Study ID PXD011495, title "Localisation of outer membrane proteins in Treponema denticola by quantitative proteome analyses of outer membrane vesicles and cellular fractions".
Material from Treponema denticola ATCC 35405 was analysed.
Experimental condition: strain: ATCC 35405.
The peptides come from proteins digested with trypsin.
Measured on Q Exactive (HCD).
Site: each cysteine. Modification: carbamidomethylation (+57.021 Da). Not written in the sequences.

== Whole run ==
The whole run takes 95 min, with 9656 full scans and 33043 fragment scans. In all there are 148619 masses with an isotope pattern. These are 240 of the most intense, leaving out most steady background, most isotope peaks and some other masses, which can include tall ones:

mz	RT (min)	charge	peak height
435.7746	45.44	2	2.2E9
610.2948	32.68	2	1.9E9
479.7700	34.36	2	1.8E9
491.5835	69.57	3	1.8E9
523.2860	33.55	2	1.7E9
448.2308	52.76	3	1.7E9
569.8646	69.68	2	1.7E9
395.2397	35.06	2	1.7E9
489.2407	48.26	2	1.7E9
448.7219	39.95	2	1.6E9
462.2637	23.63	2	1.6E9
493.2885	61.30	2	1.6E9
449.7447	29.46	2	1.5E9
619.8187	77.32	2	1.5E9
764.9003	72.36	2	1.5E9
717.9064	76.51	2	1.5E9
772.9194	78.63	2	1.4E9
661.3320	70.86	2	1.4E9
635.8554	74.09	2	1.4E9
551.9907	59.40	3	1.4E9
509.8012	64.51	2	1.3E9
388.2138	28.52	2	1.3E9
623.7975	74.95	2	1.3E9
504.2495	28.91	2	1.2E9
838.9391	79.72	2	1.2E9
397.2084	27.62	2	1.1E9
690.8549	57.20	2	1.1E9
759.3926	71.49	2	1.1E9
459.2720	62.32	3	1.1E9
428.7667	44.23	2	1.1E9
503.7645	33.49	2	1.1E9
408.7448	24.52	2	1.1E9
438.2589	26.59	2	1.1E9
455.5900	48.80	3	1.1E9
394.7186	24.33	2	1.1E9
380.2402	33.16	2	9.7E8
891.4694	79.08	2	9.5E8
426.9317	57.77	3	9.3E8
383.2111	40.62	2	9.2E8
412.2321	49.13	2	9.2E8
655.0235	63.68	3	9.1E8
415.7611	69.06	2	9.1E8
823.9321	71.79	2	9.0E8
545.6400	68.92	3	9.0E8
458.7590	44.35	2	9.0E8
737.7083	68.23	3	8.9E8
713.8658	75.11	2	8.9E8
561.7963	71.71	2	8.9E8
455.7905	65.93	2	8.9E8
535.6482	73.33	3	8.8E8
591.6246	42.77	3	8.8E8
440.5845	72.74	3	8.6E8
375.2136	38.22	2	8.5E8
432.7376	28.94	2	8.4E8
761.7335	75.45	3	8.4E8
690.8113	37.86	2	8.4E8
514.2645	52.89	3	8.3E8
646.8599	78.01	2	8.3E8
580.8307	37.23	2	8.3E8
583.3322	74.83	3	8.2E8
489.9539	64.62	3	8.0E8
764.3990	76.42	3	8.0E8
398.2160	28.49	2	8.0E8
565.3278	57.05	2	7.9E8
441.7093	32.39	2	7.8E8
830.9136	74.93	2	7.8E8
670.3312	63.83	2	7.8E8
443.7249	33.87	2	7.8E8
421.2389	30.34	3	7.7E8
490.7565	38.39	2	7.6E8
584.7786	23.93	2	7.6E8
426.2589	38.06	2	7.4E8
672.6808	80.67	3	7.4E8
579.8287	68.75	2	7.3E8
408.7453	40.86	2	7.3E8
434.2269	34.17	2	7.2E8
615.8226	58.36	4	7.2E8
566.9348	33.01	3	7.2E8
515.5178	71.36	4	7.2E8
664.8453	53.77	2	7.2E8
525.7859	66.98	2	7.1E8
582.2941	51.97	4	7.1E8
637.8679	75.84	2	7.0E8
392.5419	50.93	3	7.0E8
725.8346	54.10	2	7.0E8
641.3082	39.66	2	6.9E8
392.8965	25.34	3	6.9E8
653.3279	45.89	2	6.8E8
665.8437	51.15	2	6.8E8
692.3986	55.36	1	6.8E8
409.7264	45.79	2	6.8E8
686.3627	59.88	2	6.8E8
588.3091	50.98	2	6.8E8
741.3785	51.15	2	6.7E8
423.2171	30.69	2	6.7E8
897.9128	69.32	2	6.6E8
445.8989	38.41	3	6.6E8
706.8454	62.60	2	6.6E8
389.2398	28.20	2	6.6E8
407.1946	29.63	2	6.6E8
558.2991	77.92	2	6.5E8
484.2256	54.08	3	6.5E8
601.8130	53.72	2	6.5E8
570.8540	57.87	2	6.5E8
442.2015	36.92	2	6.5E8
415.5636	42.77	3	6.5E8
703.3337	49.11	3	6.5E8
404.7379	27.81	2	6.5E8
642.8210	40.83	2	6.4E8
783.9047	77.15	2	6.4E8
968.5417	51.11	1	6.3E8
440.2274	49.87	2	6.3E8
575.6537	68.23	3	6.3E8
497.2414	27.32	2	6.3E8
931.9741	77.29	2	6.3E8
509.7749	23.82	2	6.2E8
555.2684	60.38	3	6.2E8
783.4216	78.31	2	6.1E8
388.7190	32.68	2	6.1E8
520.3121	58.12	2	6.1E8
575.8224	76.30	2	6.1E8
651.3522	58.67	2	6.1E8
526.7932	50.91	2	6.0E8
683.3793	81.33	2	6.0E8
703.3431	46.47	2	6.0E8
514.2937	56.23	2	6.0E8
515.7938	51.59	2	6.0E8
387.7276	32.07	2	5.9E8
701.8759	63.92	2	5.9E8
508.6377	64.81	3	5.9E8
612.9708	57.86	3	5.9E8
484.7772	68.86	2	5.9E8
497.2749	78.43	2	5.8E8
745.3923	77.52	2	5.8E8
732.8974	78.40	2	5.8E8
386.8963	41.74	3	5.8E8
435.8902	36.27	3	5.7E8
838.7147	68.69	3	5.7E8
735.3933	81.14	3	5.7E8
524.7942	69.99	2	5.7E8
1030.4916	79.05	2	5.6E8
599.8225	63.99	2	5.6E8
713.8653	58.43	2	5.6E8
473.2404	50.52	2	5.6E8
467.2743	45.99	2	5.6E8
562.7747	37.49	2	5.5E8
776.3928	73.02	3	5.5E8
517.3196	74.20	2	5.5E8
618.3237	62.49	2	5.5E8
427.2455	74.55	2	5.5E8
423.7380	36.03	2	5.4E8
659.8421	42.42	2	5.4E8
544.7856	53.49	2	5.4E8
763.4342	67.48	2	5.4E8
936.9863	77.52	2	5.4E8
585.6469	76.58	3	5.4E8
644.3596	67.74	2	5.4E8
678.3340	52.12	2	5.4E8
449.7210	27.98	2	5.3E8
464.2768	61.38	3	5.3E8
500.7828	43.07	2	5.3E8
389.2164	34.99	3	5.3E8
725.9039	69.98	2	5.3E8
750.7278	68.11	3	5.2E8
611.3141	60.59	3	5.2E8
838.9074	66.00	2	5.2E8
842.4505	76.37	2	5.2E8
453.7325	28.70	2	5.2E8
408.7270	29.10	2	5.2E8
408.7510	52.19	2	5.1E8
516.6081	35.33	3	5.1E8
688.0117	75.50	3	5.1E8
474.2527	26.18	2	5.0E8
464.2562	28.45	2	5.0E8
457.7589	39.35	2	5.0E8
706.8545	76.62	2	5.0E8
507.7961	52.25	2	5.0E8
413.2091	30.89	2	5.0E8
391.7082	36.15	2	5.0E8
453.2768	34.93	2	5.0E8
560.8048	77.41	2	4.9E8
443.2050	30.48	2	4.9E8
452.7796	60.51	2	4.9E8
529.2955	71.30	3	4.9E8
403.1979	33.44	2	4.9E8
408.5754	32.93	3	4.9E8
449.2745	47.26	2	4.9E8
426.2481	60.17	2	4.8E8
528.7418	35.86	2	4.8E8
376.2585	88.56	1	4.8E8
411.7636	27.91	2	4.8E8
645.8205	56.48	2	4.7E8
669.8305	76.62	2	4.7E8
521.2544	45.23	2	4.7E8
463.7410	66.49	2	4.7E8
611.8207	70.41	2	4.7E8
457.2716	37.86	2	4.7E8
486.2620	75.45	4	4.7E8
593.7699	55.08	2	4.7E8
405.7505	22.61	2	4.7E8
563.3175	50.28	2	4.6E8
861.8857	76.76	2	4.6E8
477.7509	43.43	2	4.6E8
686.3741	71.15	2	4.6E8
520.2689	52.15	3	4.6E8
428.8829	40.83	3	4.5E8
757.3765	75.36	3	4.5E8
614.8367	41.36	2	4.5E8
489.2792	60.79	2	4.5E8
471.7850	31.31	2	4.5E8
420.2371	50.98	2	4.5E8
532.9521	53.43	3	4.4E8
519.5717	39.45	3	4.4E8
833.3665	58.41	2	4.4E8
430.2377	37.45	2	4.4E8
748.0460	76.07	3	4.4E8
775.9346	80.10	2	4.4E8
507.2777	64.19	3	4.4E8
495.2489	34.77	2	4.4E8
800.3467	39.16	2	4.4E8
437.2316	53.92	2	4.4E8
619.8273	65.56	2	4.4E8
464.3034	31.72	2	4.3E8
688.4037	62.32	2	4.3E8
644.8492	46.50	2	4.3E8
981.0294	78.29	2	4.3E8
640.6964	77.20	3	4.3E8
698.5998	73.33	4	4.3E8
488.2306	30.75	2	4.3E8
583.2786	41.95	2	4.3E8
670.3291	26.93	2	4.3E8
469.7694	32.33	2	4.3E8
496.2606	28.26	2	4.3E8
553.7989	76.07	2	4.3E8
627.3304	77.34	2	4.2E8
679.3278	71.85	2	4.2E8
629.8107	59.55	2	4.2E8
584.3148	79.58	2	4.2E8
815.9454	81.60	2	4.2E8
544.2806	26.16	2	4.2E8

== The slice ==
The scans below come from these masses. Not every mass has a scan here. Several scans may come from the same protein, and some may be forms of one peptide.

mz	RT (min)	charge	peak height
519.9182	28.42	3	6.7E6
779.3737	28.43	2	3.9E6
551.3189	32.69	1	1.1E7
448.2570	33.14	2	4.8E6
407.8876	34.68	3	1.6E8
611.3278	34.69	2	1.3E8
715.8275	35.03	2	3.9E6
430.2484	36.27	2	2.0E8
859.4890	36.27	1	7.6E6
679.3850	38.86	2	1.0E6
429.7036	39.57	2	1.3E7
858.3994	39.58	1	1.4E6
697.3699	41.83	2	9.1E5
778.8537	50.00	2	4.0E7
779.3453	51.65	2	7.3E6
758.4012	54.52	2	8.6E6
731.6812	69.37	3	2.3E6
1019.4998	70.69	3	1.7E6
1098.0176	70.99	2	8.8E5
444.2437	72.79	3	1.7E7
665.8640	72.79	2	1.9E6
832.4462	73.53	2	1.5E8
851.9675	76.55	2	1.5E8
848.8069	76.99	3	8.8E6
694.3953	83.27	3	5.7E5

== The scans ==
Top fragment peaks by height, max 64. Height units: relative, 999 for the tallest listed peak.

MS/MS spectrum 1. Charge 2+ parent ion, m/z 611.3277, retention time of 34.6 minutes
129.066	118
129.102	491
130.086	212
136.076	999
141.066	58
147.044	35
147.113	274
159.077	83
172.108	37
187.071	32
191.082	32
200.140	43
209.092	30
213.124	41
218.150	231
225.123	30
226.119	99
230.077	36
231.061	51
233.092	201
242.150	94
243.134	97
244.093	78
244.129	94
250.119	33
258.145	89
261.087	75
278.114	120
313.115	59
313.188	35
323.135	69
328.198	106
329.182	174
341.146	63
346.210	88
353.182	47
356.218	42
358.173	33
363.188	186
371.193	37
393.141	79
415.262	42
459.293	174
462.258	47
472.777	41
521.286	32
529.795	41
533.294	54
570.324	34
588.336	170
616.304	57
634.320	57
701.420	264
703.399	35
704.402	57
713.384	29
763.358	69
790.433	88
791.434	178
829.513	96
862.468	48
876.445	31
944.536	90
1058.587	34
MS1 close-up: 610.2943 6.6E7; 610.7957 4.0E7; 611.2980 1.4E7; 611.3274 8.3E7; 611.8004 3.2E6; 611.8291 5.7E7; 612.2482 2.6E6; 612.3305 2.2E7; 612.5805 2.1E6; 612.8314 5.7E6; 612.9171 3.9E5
Proposed peptide: YNDKLELQAK
Confidence in the match: 0.99
Peak annotations:
147.113 → y1+
218.150 → y2+
346.210 → y3+
459.293 → y4+
588.336 → y5+
701.420 → y6+
829.513 → y7+
415.262 → y7++
944.536 → y8+
472.777 → y8++
1058.587 → y9+
529.795 → y9++
278.114 → b2+
393.141 → b3+
634.320 → b5+
763.358 → b6+
876.445 → b7+
129.102 → y1-H2O+
130.086 → y1-NH3+
200.140 → y2-H2O+
328.198 → y3-H2O+
329.182 → y3-NH3+
570.324 → y5-H2O+
521.286 → y9-NH3++
261.087 → b2-NH3+
616.304 → b5-H2O+
250.119 → a2+
225.123 → internal LE-H2O
230.077 → internal ND
242.150 → internal LQ
243.134 → internal LE
244.129 → internal DK
313.188 → internal LQA
353.182 → internal ELQ-H2O
356.218 → internal LEL
358.173 → internal NDK
371.193 → internal ELQ
136.076 → imm Y
Probably co-isolated: AGDDASGLAVSEK (2+, m/z 610.29): b2+ 129.066, b3+ 244.093, y3+ 363.188, y4+ 462.258, y5+ 533.294, y7+ 703.399, y8+ 790.433

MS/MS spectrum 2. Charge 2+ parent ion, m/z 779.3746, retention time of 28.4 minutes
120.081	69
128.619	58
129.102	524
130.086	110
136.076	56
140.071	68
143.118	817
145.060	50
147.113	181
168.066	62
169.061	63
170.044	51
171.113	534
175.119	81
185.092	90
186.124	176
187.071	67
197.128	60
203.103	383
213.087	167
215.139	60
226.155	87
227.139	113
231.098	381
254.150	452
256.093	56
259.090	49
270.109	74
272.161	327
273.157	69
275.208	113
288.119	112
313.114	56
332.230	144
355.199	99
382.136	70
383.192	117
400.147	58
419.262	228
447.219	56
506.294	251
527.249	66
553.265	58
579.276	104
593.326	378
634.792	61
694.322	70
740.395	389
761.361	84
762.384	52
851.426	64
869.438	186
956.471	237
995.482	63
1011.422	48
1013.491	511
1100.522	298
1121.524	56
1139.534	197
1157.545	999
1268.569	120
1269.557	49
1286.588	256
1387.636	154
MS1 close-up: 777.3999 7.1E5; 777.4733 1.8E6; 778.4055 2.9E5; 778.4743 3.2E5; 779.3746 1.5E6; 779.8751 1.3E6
Proposed peptide: GLTEGSGSEFSSSGKK
Confidence in the match: 0.99
Peak annotations:
147.113 → y1+
275.208 → y2+
332.230 → y3+
419.262 → y4+
506.294 → y5+
593.326 → y6+
740.395 → y7+
869.438 → y8+
956.471 → y9+
1013.491 → y10+
1100.522 → y11+
1157.545 → y12+
579.276 → y12++
1286.588 → y13+
1387.636 → y14+
694.322 → y14++
171.113 → b2+
272.161 → b3+
129.102 → y1-H2O+
130.086 → y1-NH3+
851.426 → y8-H2O+
995.482 → y10-H2O+
1139.534 → y12-H2O+
1268.569 → y13-H2O+
1269.557 → y13-NH3+
634.792 → y13-H2O++
254.150 → b3-H2O+
383.192 → b4-H2O+
527.249 → b6-H2O+
143.118 → a2+
145.060 → internal GS
169.061 → internal EG-H2O
186.124 → internal GK
187.071 → internal EG
197.128 → internal LT-H2O
203.103 → internal TE-CO
213.087 → internal TE-H2O
215.139 → internal LT
231.098 → internal TE
270.109 → internal TEG-H2O
273.157 → internal SGK
288.119 → internal TEG
120.081 → imm F

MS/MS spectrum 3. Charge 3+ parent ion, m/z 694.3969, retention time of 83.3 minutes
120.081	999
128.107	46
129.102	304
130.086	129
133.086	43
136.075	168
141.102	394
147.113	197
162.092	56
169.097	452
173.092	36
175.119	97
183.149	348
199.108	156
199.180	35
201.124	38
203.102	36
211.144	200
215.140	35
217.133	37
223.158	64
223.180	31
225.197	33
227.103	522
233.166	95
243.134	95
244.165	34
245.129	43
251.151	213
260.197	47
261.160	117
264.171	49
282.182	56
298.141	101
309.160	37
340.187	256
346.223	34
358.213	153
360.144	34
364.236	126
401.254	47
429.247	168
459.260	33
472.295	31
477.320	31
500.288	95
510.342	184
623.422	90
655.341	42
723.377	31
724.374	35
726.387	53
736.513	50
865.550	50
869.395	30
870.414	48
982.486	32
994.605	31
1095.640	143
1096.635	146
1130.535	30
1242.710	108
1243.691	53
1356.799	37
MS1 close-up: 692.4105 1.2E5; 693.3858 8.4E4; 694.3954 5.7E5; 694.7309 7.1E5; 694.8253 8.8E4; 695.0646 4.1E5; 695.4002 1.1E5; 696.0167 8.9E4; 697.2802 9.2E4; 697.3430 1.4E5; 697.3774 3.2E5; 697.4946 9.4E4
Proposed peptide: APIFAPELFTEELLHLLK
Confidence in the match: 0.99
Peak annotations:
147.113 → y1+
260.197 → y2+
510.342 → y4+
623.422 → y5+
736.513 → y6+
865.550 → y7+
994.605 → y8+
1095.640 → y9+
1242.710 → y10+
169.097 → b2+
282.182 → b3+
429.247 → b4+
500.288 → b5+
726.387 → b7+
129.102 → y1-H2O+
130.086 → y1-NH3+
264.171 → b3-H2O+
141.102 → a2+
401.254 → a4+
472.295 → a5+
183.149 → internal PI-CO
199.108 → internal PE-CO
211.144 → internal PI
215.140 → internal EL-CO
227.103 → internal PE
233.166 → internal IF-CO
243.134 → internal EL
251.151 → internal LH
261.160 → internal IF
298.141 → internal APE
340.187 → internal PEL
358.213 → internal PIF
360.144 → internal TEE
364.236 → internal LLH
477.320 → internal LLHL
655.341 → internal PIFAPE
120.081 → imm F
1096.635 → y9+ iso1

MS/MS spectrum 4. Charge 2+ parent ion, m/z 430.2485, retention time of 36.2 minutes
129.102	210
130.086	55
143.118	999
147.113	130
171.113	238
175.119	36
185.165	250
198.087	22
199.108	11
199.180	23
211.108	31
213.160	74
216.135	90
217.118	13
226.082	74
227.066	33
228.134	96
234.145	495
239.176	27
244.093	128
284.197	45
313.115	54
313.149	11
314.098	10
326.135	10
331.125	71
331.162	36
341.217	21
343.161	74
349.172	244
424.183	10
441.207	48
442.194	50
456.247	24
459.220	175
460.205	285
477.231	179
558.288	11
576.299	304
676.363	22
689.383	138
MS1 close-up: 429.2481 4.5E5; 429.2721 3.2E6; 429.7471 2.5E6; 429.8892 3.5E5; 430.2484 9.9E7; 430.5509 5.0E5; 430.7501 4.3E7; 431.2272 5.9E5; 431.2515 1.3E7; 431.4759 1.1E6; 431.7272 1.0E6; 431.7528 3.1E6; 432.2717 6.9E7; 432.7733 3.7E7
Proposed peptide: GLLVQDSK
Confidence in the match: 0.99
Peak annotations:
147.113 → y1+
234.145 → y2+
349.172 → y3+
477.231 → y4+
576.299 → y5+
689.383 → y6+
171.113 → b2+
284.197 → b3+
129.102 → y1-H2O+
130.086 → y1-NH3+
216.135 → y2-H2O+
217.118 → y2-NH3+
331.162 → y3-H2O+
459.220 → y4-H2O+
460.205 → y4-NH3+
558.288 → y5-H2O+
143.118 → a2+
185.165 → internal LV-CO
213.160 → internal LV
228.134 → internal VQ
244.093 → internal QD
313.115 → internal QDS-H2O
331.125 → internal QDS
341.217 → internal LVQ
343.161 → internal VQD
456.247 → internal LVQD

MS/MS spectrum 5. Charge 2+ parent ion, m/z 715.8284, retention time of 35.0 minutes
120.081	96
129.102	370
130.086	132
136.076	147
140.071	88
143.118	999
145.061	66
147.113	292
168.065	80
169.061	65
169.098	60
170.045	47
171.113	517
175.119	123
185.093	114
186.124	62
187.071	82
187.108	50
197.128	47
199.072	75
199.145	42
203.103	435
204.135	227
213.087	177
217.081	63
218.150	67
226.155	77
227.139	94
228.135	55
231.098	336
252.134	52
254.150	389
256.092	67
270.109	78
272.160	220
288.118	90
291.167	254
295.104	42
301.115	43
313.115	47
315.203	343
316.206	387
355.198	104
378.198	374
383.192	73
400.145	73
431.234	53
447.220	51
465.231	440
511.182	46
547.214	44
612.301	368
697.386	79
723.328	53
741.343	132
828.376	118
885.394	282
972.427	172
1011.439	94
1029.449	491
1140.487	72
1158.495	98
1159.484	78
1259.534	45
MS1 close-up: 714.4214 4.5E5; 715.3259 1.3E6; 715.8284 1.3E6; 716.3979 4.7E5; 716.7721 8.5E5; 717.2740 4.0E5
Proposed peptide: GLTEGSGSEFSSSGK via the M+1 peak
Confidence in the match: 0.99
Peak annotations:
147.113 → y1+
204.135 → y2+
291.167 → y3+
378.198 → y4+
465.231 → y5+
612.301 → y6+
741.343 → y7+
828.376 → y8+
885.394 → y9+
972.427 → y10+
1029.449 → y11+
1158.495 → y12+
1259.534 → y13+
171.113 → b2+
272.160 → b3+
129.102 → y1-H2O+
130.086 → y1-NH3+
186.124 → y2-H2O+
187.108 → y2-NH3+
447.220 → y5-H2O+
723.328 → y7-H2O+
1011.439 → y11-H2O+
1140.487 → y12-H2O+
254.150 → b3-H2O+
383.192 → b4-H2O+
143.118 → a2+
145.061 → internal GS
169.061 → internal EG-H2O
187.071 → internal EG
199.072 → internal SE-H2O
203.103 → internal TE-CO
213.087 → internal TE-H2O
217.081 → internal SE
231.098 → internal TE
270.109 → internal TEG-H2O
288.118 → internal TEG
120.081 → imm F

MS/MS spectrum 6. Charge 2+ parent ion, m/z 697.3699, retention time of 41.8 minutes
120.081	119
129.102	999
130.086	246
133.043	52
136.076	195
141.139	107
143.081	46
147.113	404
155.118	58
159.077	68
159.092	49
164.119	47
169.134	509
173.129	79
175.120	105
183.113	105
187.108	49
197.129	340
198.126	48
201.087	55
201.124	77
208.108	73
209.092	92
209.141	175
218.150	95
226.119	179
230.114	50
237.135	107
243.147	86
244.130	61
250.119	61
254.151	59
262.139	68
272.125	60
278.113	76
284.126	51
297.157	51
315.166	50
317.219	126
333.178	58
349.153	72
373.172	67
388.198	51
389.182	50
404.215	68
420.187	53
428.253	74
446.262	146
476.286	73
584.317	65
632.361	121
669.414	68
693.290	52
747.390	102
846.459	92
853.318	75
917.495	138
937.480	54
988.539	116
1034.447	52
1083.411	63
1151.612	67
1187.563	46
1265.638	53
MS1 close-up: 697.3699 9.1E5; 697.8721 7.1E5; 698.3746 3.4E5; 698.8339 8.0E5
Proposed peptide: KNYAAVDSVEGIK
Confidence in the match: 0.99
Peak annotations:
147.113 → y1+
317.219 → y3+
446.262 → y4+
632.361 → y6+
747.390 → y7+
846.459 → y8+
917.495 → y9+
988.539 → y10+
1265.638 → y12+
243.147 → b2+
129.102 → y1-H2O+
130.086 → y1-NH3+
428.253 → y4-H2O+
226.119 → b2-NH3+
388.198 → b3-H2O+
389.182 → b3-NH3+
349.153 → internal NYA
373.172 → internal AVDS
420.187 → internal NYAA
136.076 → imm Y

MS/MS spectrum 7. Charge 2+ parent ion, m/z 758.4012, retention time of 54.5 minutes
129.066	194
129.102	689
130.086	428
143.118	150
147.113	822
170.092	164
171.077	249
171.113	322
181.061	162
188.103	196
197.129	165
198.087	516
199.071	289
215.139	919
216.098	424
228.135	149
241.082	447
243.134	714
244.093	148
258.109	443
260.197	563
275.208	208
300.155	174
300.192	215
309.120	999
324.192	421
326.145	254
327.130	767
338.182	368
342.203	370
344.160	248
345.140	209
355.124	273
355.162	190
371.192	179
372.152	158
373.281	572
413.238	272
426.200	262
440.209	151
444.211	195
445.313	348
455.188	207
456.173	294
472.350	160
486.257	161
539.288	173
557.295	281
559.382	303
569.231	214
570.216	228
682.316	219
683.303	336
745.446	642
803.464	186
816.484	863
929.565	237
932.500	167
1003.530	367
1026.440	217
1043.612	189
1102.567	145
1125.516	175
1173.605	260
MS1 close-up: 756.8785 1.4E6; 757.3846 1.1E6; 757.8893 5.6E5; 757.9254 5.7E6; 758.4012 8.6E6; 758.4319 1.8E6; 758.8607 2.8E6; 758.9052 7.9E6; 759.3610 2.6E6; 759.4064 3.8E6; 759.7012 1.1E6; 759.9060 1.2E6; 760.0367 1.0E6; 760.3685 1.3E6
Proposed peptide: QSQENIAGESVLIK
Confidence in the match: 0.90
Peak annotations:
147.113 → y1+
260.197 → y2+
373.281 → y3+
472.350 → y4+
559.382 → y5+
745.446 → y7+
816.484 → y8+
929.565 → y9+
1043.612 → y10+
216.098 → b2+
344.160 → b3+
129.102 → y1-H2O+
130.086 → y1-NH3+
198.087 → b2-H2O+
199.071 → b2-NH3+
326.145 → b3-H2O+
327.130 → b3-NH3+
455.188 → b4-H2O+
456.173 → b4-NH3+
569.231 → b5-H2O+
570.216 → b5-NH3+
682.316 → b6-H2O+
683.303 → b6-NH3+
1125.516 → b11-H2O+
188.103 → a2+
129.066 → internal AG
228.135 → internal NI
244.093 → internal EN
258.109 → internal QE
300.192 → internal SVL
345.140 → internal SQE
371.192 → internal IAGE
372.152 → internal QEN
Probably co-isolated: EIVAVAEATADGIKK (2+, m/z 757.93): b2+ 243.134, y2+ 275.208, b3+ 342.203, b4+ 413.238, y4+ 445.313, y8+ 803.464, y9+ 932.500

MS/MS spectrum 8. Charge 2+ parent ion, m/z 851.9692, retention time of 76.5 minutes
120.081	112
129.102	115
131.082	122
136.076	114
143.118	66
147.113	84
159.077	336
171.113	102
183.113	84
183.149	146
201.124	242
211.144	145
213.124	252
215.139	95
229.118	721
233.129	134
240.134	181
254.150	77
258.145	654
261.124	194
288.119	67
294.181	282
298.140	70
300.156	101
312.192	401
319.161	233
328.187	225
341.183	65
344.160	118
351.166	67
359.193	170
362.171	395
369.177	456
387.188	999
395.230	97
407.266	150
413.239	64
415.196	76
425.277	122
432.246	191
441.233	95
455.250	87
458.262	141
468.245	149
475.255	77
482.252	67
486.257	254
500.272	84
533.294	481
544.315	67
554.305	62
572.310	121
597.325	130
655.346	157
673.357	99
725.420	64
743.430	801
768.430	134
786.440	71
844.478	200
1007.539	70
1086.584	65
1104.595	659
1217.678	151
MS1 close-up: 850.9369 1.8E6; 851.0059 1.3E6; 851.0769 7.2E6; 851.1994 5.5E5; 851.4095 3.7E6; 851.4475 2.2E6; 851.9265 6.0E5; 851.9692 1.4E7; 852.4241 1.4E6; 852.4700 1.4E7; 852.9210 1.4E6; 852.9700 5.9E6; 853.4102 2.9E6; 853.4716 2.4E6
Proposed peptide: SAVEVLPYTPITIGDK
Confidence in the match: 0.99
Peak annotations:
147.113 → y1+
319.161 → y3+
432.246 → y4+
533.294 → y5+
743.430 → y7+
844.478 → y8+
1007.539 → y9+
1104.595 → y10+
1217.678 → y11+
159.077 → b2+
258.145 → b3+
387.188 → b4+
486.257 → b5+
129.102 → y1-H2O+
725.420 → y7-H2O+
1086.584 → y10-H2O+
240.134 → b3-H2O+
369.177 → b4-H2O+
468.245 → b5-H2O+
131.082 → a2+
359.193 → a4+
458.262 → a5+
143.118 → internal AV-CO
171.113 → internal AV
183.149 → internal LP-CO
201.124 → internal VE-CO
211.144 → internal LP
215.139 → internal IT
229.118 → internal VE
233.129 → internal PY-CO
261.124 → internal PY
294.181 → internal TPI-H2O
300.156 → internal AVE
312.192 → internal TPI
328.187 → internal VEV
344.160 → internal PYT-H2O
362.171 → internal PYT
413.239 → internal TPIT
425.277 → internal PITI
475.255 → internal LPYT
572.310 → internal PYTPI
597.325 → internal PITIGD
673.357 → internal PYTPIT
136.076 → imm Y

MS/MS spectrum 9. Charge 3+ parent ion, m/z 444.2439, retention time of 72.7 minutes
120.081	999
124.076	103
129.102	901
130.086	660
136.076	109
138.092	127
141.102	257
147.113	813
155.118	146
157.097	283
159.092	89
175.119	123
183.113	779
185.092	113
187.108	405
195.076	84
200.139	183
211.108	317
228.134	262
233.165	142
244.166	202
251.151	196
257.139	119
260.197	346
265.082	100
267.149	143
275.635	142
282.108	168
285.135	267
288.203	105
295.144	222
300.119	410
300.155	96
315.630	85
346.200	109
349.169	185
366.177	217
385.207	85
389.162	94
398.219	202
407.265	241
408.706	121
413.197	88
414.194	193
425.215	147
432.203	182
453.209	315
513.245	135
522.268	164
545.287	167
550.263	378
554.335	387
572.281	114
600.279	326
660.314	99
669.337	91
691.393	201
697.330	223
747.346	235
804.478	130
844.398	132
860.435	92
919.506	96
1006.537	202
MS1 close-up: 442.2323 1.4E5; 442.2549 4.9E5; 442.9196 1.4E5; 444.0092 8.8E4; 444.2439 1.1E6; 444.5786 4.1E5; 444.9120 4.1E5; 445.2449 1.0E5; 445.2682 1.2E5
Proposed peptide: INPSDLHFFIK
Confidence in the match: 0.99
Peak annotations:
147.113 → y1+
260.197 → y2+
407.265 → y3+
554.335 → y4+
691.393 → y5+
346.200 → y5++
804.478 → y6+
919.506 → y7+
1006.537 → y8+
228.134 → b2+
129.102 → y1-H2O+
130.086 → y1-NH3+
211.108 → b2-NH3+
200.139 → a2+
282.108 → internal PSD-H2O
300.119 → internal PSD
366.177 → internal DLH
398.219 → internal LHF
432.203 → internal HFF
453.209 → internal SDLH
513.245 → internal DLHF
545.287 → internal LHFF
550.263 → internal PSDLH
697.330 → internal PSDLHF
120.081 → imm F

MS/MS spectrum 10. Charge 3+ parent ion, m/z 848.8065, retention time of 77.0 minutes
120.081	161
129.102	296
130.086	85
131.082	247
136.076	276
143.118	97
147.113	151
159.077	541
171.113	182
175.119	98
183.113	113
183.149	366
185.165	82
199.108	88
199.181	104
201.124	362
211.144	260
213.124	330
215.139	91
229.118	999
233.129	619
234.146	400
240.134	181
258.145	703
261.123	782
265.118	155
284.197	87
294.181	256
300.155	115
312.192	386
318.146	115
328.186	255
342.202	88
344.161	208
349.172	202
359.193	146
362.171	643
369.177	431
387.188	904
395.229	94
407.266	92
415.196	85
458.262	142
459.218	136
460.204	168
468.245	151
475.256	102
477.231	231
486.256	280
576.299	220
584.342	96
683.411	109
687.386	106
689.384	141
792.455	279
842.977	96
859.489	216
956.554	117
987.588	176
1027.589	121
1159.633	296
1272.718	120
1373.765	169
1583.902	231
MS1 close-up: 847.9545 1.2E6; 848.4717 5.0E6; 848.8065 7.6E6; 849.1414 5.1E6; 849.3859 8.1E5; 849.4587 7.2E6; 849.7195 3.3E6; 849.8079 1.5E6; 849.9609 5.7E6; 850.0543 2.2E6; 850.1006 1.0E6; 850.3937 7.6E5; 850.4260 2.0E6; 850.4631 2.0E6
Proposed peptide: SAVEVLPYTPITIGDKGLLVQDSK via the M+1 peak
Confidence in the match: 0.99
Peak annotations:
147.113 → y1+
234.146 → y2+
349.172 → y3+
477.231 → y4+
576.299 → y5+
689.384 → y6+
859.489 → y8+
987.588 → y9+
1159.633 → y11+
1272.718 → y12+
1373.765 → y13+
687.386 → y13++
1583.902 → y15+
792.455 → y15++
159.077 → b2+
258.145 → b3+
387.188 → b4+
486.256 → b5+
129.102 → y1-H2O+
130.086 → y1-NH3+
459.218 → y4-H2O+
460.204 → y4-NH3+
240.134 → b3-H2O+
369.177 → b4-H2O+
468.245 → b5-H2O+
131.082 → a2+
359.193 → a4+
458.262 → a5+
143.118 → internal AV-CO
171.113 → internal AV
183.149 → internal LP-CO
199.108 → internal TP
201.124 → internal VE-CO
211.144 → internal LP
215.139 → internal IT
229.118 → internal VE
233.129 → internal PY-CO
261.123 → internal PY
265.118 → internal YT
284.197 → internal GLL
294.181 → internal TPI-H2O
300.155 → internal AVE
312.192 → internal TPI
328.186 → internal VEV
342.202 → internal EVL
344.161 → internal PYT-H2O
362.171 → internal PYT
475.256 → internal LPYT
136.076 → imm Y

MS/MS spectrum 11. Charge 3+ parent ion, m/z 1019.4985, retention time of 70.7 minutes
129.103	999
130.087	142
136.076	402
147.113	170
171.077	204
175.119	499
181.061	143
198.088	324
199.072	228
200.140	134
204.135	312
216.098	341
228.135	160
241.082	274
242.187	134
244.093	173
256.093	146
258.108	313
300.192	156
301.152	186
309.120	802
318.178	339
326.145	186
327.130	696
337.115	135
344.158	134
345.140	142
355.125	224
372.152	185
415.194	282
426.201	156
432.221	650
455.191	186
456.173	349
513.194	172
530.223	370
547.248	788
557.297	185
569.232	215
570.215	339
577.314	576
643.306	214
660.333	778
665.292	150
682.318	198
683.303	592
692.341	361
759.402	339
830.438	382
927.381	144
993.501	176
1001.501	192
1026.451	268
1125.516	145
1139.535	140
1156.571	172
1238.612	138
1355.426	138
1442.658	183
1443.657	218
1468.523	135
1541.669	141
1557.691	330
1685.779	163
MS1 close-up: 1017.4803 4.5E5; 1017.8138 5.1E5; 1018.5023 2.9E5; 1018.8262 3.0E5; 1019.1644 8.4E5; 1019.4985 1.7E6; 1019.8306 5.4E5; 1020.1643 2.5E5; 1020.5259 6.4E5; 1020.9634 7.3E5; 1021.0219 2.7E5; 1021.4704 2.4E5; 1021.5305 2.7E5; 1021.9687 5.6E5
Proposed peptide: QSQENIAGESVLIKN[+0.9840]GNDYYAVIDNNGK via the M+2 peak
Confidence in the match: 0.85
Not ruled out: QSQENIAGESVLIKNGN[+0.9840]DYYAVIDNNGK via the M+2 peak (prob. 0.05)
Peak annotations, taking the likeliest candidate:
147.113 → y1+
204.135 → y2+
318.178 → y3+
432.221 → y4+
547.248 → y5+
660.333 → y6+
759.402 → y7+
830.438 → y8+
993.501 → y9+
1156.571 → y10+
1442.658 → y13+
1557.691 → y14+
1685.779 → y15+
216.098 → b2+
344.158 → b3+
129.103 → y1-H2O+
130.087 → y1-NH3+
301.152 → y3-NH3+
415.194 → y4-NH3+
530.223 → y5-NH3+
643.306 → y6-NH3+
1139.535 → y10-NH3+
198.088 → b2-H2O+
199.072 → b2-NH3+
326.145 → b3-H2O+
327.130 → b3-NH3+
455.191 → b4-H2O+
456.173 → b4-NH3+
569.232 → b5-H2O+
570.215 → b5-NH3+
682.318 → b6-H2O+
683.303 → b6-NH3+
1026.451 → b10-H2O+
1125.516 → b11-H2O+
1238.612 → b12-H2O+
200.140 → internal NI-CO
228.135 → internal NI
242.187 → internal IK
244.093 → internal EN
258.108 → internal QE
300.192 → internal SVL
345.140 → internal SQE
372.152 → internal QEN
136.076 → imm Y
1443.657 → y13+ iso1

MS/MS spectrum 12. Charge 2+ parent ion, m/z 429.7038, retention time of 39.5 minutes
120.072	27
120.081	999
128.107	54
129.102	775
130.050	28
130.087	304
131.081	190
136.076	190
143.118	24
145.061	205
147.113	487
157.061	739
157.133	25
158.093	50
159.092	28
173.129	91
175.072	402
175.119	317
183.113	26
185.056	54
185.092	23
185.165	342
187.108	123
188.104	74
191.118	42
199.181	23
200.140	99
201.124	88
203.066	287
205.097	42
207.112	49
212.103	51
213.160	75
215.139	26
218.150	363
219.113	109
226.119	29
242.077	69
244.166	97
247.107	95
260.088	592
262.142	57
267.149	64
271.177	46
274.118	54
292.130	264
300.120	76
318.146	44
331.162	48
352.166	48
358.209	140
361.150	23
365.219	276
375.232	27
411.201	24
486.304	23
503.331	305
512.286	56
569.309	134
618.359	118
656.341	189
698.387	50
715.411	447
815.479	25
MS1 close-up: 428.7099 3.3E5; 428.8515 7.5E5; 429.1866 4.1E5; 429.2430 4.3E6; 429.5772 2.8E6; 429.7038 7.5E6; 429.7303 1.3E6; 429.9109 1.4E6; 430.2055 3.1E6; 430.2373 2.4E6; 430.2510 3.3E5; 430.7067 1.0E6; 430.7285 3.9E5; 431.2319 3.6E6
Proposed peptide: SDSGFFAK
Confidence in the match: 0.99
Peak annotations:
147.113 → y1+
218.150 → y2+
365.219 → y3+
512.286 → y4+
569.309 → y5+
656.341 → y6+
203.066 → b2+
129.102 → y1-H2O+
130.087 → y1-NH3+
200.140 → y2-H2O+
201.124 → y2-NH3+
185.056 → b2-H2O+
175.072 → a2+
242.077 → internal DSG-H2O
260.088 → internal DSG
274.118 → internal SGF-H2O
292.130 → internal SGF
352.166 → internal GFF
120.081 → imm F

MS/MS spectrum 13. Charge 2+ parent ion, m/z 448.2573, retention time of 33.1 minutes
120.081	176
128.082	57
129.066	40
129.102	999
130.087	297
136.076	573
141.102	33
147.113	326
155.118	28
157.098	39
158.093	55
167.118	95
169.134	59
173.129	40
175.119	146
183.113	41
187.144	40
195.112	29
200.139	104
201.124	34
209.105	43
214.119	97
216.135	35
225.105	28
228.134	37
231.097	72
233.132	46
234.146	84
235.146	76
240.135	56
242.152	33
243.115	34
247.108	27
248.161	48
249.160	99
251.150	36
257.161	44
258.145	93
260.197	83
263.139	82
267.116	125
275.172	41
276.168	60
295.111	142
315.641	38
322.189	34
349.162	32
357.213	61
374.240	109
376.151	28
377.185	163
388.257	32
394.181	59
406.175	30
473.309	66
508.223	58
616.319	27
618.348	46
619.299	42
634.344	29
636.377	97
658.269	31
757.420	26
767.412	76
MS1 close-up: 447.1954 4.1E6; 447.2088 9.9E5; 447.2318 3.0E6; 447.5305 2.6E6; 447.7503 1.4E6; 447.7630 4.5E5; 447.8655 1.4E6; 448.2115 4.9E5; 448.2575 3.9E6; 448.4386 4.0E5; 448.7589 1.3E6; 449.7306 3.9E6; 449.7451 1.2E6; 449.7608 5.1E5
Proposed peptide: KMYVNIK
Confidence in the match: 0.99
Peak annotations:
147.113 → y1+
260.197 → y2+
374.240 → y3+
473.309 → y4+
636.377 → y5+
767.412 → y6+
129.102 → y1-H2O+
130.087 → y1-NH3+
357.213 → y3-NH3+
243.115 → b2-NH3+
377.185 → internal YVN
394.181 → internal MYV
508.223 → internal MYVN
136.076 → imm Y

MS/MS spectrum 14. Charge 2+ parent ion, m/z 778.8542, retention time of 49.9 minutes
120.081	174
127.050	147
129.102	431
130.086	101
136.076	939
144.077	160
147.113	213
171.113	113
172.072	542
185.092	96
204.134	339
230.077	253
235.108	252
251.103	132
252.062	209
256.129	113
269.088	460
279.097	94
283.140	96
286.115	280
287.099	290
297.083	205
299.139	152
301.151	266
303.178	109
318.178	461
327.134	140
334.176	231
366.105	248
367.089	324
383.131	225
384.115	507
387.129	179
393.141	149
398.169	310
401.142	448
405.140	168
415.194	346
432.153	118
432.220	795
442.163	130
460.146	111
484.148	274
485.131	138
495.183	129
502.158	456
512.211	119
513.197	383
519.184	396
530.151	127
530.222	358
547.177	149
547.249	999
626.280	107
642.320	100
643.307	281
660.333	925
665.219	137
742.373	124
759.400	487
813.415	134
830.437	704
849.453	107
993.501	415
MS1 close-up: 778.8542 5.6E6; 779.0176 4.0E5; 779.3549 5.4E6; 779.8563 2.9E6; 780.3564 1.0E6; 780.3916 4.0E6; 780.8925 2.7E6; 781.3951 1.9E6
Proposed peptide: NGNDYYAVIDNNGK
Confidence in the match: 0.99
Peak annotations:
147.113 → y1+
204.134 → y2+
318.178 → y3+
432.220 → y4+
547.249 → y5+
660.333 → y6+
759.400 → y7+
830.437 → y8+
993.501 → y9+
172.072 → b2+
286.115 → b3+
401.142 → b4+
129.102 → y1-H2O+
130.086 → y1-NH3+
301.151 → y3-NH3+
415.194 → y4-NH3+
530.222 → y5-NH3+
642.320 → y6-H2O+
643.307 → y6-NH3+
742.373 → y7-NH3+
813.415 → y8-NH3+
269.088 → b3-NH3+
383.131 → b4-H2O+
384.115 → b4-NH3+
547.177 → b5-NH3+
144.077 → a2+
171.113 → internal AV
230.077 → internal ND
235.108 → internal YA
251.103 → internal DY-CO
279.097 → internal DY
287.099 → internal GND
299.139 → internal YY-CO
327.134 → internal YY
334.176 → internal YAV
393.141 → internal NDY
398.169 → internal YYA
442.163 → internal DYY
513.197 → internal DYYA
136.076 → imm Y

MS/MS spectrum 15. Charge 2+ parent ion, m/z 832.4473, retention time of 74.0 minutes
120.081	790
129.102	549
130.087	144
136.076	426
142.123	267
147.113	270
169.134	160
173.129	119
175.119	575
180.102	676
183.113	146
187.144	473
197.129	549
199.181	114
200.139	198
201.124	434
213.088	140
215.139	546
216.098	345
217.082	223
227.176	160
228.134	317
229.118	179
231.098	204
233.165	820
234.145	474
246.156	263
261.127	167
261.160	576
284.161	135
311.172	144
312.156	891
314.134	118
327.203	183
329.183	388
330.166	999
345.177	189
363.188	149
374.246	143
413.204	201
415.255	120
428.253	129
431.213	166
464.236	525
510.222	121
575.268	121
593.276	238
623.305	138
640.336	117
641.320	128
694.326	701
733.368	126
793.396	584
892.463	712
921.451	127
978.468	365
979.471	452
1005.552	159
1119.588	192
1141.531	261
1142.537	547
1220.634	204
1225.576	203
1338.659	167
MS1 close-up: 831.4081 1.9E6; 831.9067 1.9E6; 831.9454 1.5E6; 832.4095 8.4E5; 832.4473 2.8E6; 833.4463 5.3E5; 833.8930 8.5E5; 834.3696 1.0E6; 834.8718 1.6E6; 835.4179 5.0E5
Proposed peptide: LTDLTNIVVTETESK via the M+1 peak
Confidence in the match: 0.99
Peak annotations:
147.113 → y1+
234.145 → y2+
363.188 → y3+
464.236 → y4+
593.276 → y5+
694.326 → y6+
793.396 → y7+
892.463 → y8+
1005.552 → y9+
1119.588 → y10+
1220.634 → y11+
215.139 → b2+
330.166 → b3+
129.102 → y1-H2O+
130.087 → y1-NH3+
345.177 → y3-H2O+
575.268 → y5-H2O+
197.129 → b2-H2O+
312.156 → b3-H2O+
640.336 → b6-H2O+
641.320 → b6-NH3+
187.144 → a2+
173.129 → internal VT-CO
183.113 → internal VT-H2O
200.139 → internal NI-CO
201.124 → internal VT
213.088 → internal TE-H2O
216.098 → internal TN
217.082 → internal TD
228.134 → internal NI
229.118 → internal DL
231.098 → internal TE
311.172 → internal LTN-H2O
327.203 → internal NIV
329.183 → internal LTN
428.253 → internal TNIV
431.213 → internal TDLT

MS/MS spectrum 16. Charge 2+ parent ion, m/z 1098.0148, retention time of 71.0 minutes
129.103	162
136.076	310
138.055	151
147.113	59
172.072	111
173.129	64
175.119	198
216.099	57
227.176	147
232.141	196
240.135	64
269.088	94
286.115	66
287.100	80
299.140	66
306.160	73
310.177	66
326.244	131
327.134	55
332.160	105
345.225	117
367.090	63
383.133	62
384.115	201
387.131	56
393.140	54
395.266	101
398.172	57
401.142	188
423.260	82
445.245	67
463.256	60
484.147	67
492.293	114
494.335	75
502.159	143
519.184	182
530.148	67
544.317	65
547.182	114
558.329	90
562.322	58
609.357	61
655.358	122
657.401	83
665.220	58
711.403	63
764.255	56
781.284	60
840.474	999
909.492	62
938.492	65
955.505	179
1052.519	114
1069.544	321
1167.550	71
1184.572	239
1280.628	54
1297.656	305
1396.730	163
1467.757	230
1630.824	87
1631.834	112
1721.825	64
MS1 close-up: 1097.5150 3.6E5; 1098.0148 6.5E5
Proposed peptide: NGNDYYAVIDNN[+0.9840]GKYFIGR via the M+1 peak
Confidence in the match: 0.90
Peak annotations:
175.119 → y1+
232.141 → y2+
345.225 → y3+
492.293 → y4+
655.358 → y5+
840.474 → y7+
955.505 → y8+
1069.544 → y9+
1184.572 → y10+
1297.656 → y11+
1396.730 → y12+
1467.757 → y13+
1630.824 → y14+
172.072 → b2+
286.115 → b3+
401.142 → b4+
1052.519 → y9-NH3+
1167.550 → y10-NH3+
1280.628 → y11-NH3+
269.088 → b3-NH3+
383.133 → b4-H2O+
384.115 → b4-NH3+
547.182 → b5-NH3+
781.284 → b7-NH3+
287.100 → internal GND
299.140 → internal YY-CO
327.134 → internal YY
393.140 → internal NDY
398.172 → internal YYA
136.076 → imm Y
1631.834 → y14+ iso1

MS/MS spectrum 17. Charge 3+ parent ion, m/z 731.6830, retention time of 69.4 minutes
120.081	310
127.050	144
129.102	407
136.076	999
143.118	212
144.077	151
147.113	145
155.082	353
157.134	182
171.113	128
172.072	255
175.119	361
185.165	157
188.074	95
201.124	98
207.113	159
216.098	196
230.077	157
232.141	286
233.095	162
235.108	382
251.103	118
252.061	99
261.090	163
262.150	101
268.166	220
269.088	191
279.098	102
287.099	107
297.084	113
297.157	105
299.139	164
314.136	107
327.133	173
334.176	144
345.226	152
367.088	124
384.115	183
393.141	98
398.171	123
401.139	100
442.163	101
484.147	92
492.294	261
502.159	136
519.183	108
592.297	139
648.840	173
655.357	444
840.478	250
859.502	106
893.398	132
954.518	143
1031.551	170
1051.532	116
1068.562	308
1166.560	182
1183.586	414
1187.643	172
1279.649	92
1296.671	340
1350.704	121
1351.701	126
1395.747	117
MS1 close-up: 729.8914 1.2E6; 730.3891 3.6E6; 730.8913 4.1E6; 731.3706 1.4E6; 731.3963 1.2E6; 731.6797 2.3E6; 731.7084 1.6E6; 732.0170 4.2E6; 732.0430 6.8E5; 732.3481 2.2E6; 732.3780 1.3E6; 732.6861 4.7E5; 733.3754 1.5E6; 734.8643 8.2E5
Compared with scan 14, the neutral mass is about 636.33 Da heavier. The peaks in common include scan 14's b2+ and b4+. Shifted by that mass: that scan's y2+ to 840.478 (y7+ here), y3+ to 954.518 (y8+ here), y4+ to 1068.562 (y9+ here), y5+ to 1183.586 (y10+ here), y6+ to 1296.671 (y11+ here).
Proposed peptide: NGNDYYAVIDNNGKYFIGR
Confidence in the match: 0.99
Peak annotations:
175.119 → y1+
232.141 → y2+
345.226 → y3+
492.294 → y4+
655.357 → y5+
840.478 → y7+
954.518 → y8+
1068.562 → y9+
1183.586 → y10+
592.297 → y10++
1296.671 → y11+
648.840 → y11++
1395.747 → y12+
172.072 → b2+
401.139 → b4+
1051.532 → y9-NH3+
1166.560 → y10-NH3+
1279.649 → y11-NH3+
269.088 → b3-NH3+
384.115 → b4-NH3+
144.077 → a2+
143.118 → internal AV-CO
171.113 → internal AV
207.113 → internal YA-CO
230.077 → internal ND
235.108 → internal YA
251.103 → internal DY-CO
279.098 → internal DY
287.099 → internal GND
299.139 → internal YY-CO
327.133 → internal YY
334.176 → internal YAV
393.141 → internal NDY
398.171 → internal YYA
442.163 → internal DYY
120.081 → imm F
136.076 → imm Y

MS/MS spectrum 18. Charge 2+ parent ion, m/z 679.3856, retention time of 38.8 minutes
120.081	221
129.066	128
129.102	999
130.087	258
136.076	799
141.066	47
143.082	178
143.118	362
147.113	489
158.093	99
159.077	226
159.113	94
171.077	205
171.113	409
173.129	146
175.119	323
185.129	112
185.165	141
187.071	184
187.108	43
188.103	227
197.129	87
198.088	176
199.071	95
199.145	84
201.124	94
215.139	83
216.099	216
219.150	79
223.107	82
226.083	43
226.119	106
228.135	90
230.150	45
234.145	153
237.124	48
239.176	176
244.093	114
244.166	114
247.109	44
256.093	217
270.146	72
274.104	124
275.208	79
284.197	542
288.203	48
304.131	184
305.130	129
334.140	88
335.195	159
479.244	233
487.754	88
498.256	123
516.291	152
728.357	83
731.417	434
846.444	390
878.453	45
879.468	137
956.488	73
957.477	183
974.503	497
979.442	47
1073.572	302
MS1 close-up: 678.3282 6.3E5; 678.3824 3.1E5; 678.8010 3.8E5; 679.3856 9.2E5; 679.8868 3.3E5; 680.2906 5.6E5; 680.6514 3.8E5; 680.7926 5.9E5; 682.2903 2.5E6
Proposed peptide: GLLVQDSKNNIR via the M+1 peak
Confidence in the match: 0.99
Peak annotations:
175.119 → y1+
288.203 → y2+
516.291 → y4+
731.417 → y6+
846.444 → y7+
974.503 → y8+
487.754 → y8++
1073.572 → y9+
171.113 → b2+
284.197 → b3+
158.093 → y1-NH3+
956.488 → y8-H2O+
957.477 → y8-NH3+
479.244 → y8-NH3++
143.118 → a2+

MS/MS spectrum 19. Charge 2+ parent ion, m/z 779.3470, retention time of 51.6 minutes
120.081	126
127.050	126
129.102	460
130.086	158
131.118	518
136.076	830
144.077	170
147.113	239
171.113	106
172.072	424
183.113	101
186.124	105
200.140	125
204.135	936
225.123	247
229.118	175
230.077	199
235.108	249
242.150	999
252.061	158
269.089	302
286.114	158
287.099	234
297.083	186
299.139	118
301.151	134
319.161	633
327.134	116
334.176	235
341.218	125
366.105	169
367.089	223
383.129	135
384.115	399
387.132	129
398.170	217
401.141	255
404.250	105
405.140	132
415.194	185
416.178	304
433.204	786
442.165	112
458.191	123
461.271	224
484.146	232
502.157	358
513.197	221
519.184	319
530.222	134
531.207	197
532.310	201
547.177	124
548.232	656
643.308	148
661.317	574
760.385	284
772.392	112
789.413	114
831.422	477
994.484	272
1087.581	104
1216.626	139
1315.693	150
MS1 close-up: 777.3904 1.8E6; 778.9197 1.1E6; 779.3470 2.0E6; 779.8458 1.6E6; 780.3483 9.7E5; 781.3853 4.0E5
Relative to scan 14, this peptide measures about 0.99 Da heavier. Shared peaks include that scan's b2+, b3+, b4+, y1+ and y2+. Shifted by that mass: that scan's y3+ to 319.161, y4+ to 433.204, y5+ to 548.232, y6+ to 661.317, y7+ to 760.385.
Proposed peptide: NGNDYYAVIDNN[+0.9840]GK
Confidence in the match: 0.99
Peak annotations:
147.113 → y1+
204.135 → y2+
319.161 → y3+
433.204 → y4+
548.232 → y5+
661.317 → y6+
760.385 → y7+
831.422 → y8+
994.484 → y9+
172.072 → b2+
286.114 → b3+
401.141 → b4+
129.102 → y1-H2O+
130.086 → y1-NH3+
186.124 → y2-H2O+
301.151 → y3-H2O+
415.194 → y4-H2O+
416.178 → y4-NH3+
530.222 → y5-H2O+
531.207 → y5-NH3+
643.308 → y6-H2O+
269.089 → b3-NH3+
383.129 → b4-H2O+
384.115 → b4-NH3+
547.177 → b5-NH3+
144.077 → a2+
171.113 → internal AV
229.118 → internal ID
230.077 → internal ND
235.108 → internal YA
287.099 → internal GND
299.139 → internal YY-CO
327.134 → internal YY
334.176 → internal YAV
398.170 → internal YYA
458.191 → internal IDNN[+0.9840]
513.197 → internal DYYA
136.076 → imm Y

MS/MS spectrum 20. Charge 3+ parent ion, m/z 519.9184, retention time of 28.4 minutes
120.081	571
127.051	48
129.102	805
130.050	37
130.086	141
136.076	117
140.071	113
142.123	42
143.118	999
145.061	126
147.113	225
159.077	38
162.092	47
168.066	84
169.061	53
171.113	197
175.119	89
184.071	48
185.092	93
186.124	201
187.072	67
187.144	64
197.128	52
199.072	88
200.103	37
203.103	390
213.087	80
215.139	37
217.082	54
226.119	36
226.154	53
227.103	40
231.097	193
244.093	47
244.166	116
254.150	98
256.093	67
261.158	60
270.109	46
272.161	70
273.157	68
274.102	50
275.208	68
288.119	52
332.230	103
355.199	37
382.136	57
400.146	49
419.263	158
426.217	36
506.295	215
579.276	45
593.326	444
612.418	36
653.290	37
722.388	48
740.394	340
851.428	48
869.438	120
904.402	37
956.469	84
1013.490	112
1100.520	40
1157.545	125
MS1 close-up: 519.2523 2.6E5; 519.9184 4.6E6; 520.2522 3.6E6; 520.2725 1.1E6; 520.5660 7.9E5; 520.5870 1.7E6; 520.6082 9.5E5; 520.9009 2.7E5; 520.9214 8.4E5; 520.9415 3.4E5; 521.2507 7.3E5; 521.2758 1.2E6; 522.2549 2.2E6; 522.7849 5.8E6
The same neutral mass as scan 2, at another charge and at about the same time. Shared peaks include scan 2's y6+, y7+, y8+, y9+, y10+, y11+, y12+ and y12++.
Proposed peptide: GLTEGSGSEFSSSGKK
Confidence in the match: 0.99
Peak annotations:
147.113 → y1+
275.208 → y2+
332.230 → y3+
419.263 → y4+
506.295 → y5+
593.326 → y6+
740.394 → y7+
869.438 → y8+
956.469 → y9+
1013.490 → y10+
1100.520 → y11+
1157.545 → y12+
579.276 → y12++
171.113 → b2+
272.161 → b3+
129.102 → y1-H2O+
130.086 → y1-NH3+
722.388 → y7-H2O+
851.428 → y8-H2O+
426.217 → y8-H2O++
254.150 → b3-H2O+
143.118 → a2+
244.166 → a3+
127.051 → internal GS-H2O
145.061 → internal GS
159.077 → internal EG-CO
169.061 → internal EG-H2O
186.124 → internal GK
187.072 → internal EG
187.144 → internal LT-CO
197.128 → internal LT-H2O
199.072 → internal SE-H2O
203.103 → internal TE-CO
213.087 → internal TE-H2O
215.139 → internal LT
217.082 → internal SE
231.097 → internal TE
256.093 → internal EGS-H2O
270.109 → internal TEG-H2O
273.157 → internal SGK
274.102 → internal EGS
288.119 → internal TEG
120.081 → imm F

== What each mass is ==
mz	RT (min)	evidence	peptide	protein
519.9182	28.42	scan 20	GLTEGSGSEFSSSGKK	SH3b domain-containing protein (Q73QN4)
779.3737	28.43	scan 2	GLTEGSGSEFSSSGKK	SH3b domain-containing protein (Q73QN4)
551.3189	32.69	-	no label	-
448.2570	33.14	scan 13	KMYVNIK	SH3b domain-containing protein (Q73QN4)
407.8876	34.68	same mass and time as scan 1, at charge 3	YNDKLELQAK	Antigen, putative (Q73J77)
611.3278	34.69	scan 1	YNDKLELQAK	Antigen, putative (Q73J77)
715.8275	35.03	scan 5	GLTEGSGSEFSSSGK via the M+1 peak	SH3b domain-containing protein (Q73QN4)
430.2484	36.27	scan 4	GLLVQDSK	Antigen, putative (Q73J77)
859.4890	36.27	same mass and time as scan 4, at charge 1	GLLVQDSK	Antigen, putative (Q73J77)
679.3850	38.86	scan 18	GLLVQDSKNNIR via the M+1 peak	Antigen, putative (Q73J77)
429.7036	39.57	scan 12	SDSGFFAK	SH3b domain-containing protein (Q73QN4)
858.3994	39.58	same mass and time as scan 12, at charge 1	SDSGFFAK	SH3b domain-containing protein (Q73QN4)
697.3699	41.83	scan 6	KNYAAVDSVEGIK	SH3b domain-containing protein (Q73QN4)
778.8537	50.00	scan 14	NGNDYYAVIDNNGK	Antigen, putative (Q73J77)
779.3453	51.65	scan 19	NGNDYYAVIDNN[+0.9840]GK	Antigen, putative (Q73J77)
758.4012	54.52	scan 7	QSQENIAGESVLIK	Antigen, putative (Q73J77)
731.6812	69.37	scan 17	NGNDYYAVIDNNGKYFIGR	Antigen, putative (Q73J77)
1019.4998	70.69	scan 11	QSQENIAGESVLIKN[+0.9840]GNDYYAVIDNNGK via the M+2 peak	Antigen, putative (Q73J77)
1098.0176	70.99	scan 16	NGNDYYAVIDNN[+0.9840]GKYFIGR via the M+1 peak	Antigen, putative (Q73J77)
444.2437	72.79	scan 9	INPSDLHFFIK	SH3b domain-containing protein (Q73QN4)
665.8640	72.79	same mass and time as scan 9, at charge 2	INPSDLHFFIK	SH3b domain-containing protein (Q73QN4)
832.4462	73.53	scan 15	LTDLTNIVVTETESK via the M+1 peak	Antigen, putative (Q73J77)
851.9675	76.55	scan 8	SAVEVLPYTPITIGDK	Antigen, putative (Q73J77)
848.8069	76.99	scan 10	SAVEVLPYTPITIGDKGLLVQDSK via the M+1 peak	Antigen, putative (Q73J77)
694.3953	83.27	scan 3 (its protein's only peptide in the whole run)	APIFAPELFTEELLHLLK	Radical SAM core domain-containing protein (Q73RL9) (rests on one peptide)

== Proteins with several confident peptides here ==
- Scans 1, 4, 7, 8, 10, 11, 14, 15, 16, 17, 18 and 19: 10 peptides of Antigen, putative (TDE_2699, Q73J77). These scans cover residues 467-537 and 541-555 of its 555 residues.
- Scans 2, 5, 6, 9, 12, 13 and 20: 6 peptides of SH3b domain-containing protein (TDE_0409, Q73QN4). These scans cover residues 27-33, 39-46 and 112-150 of its 158 residues.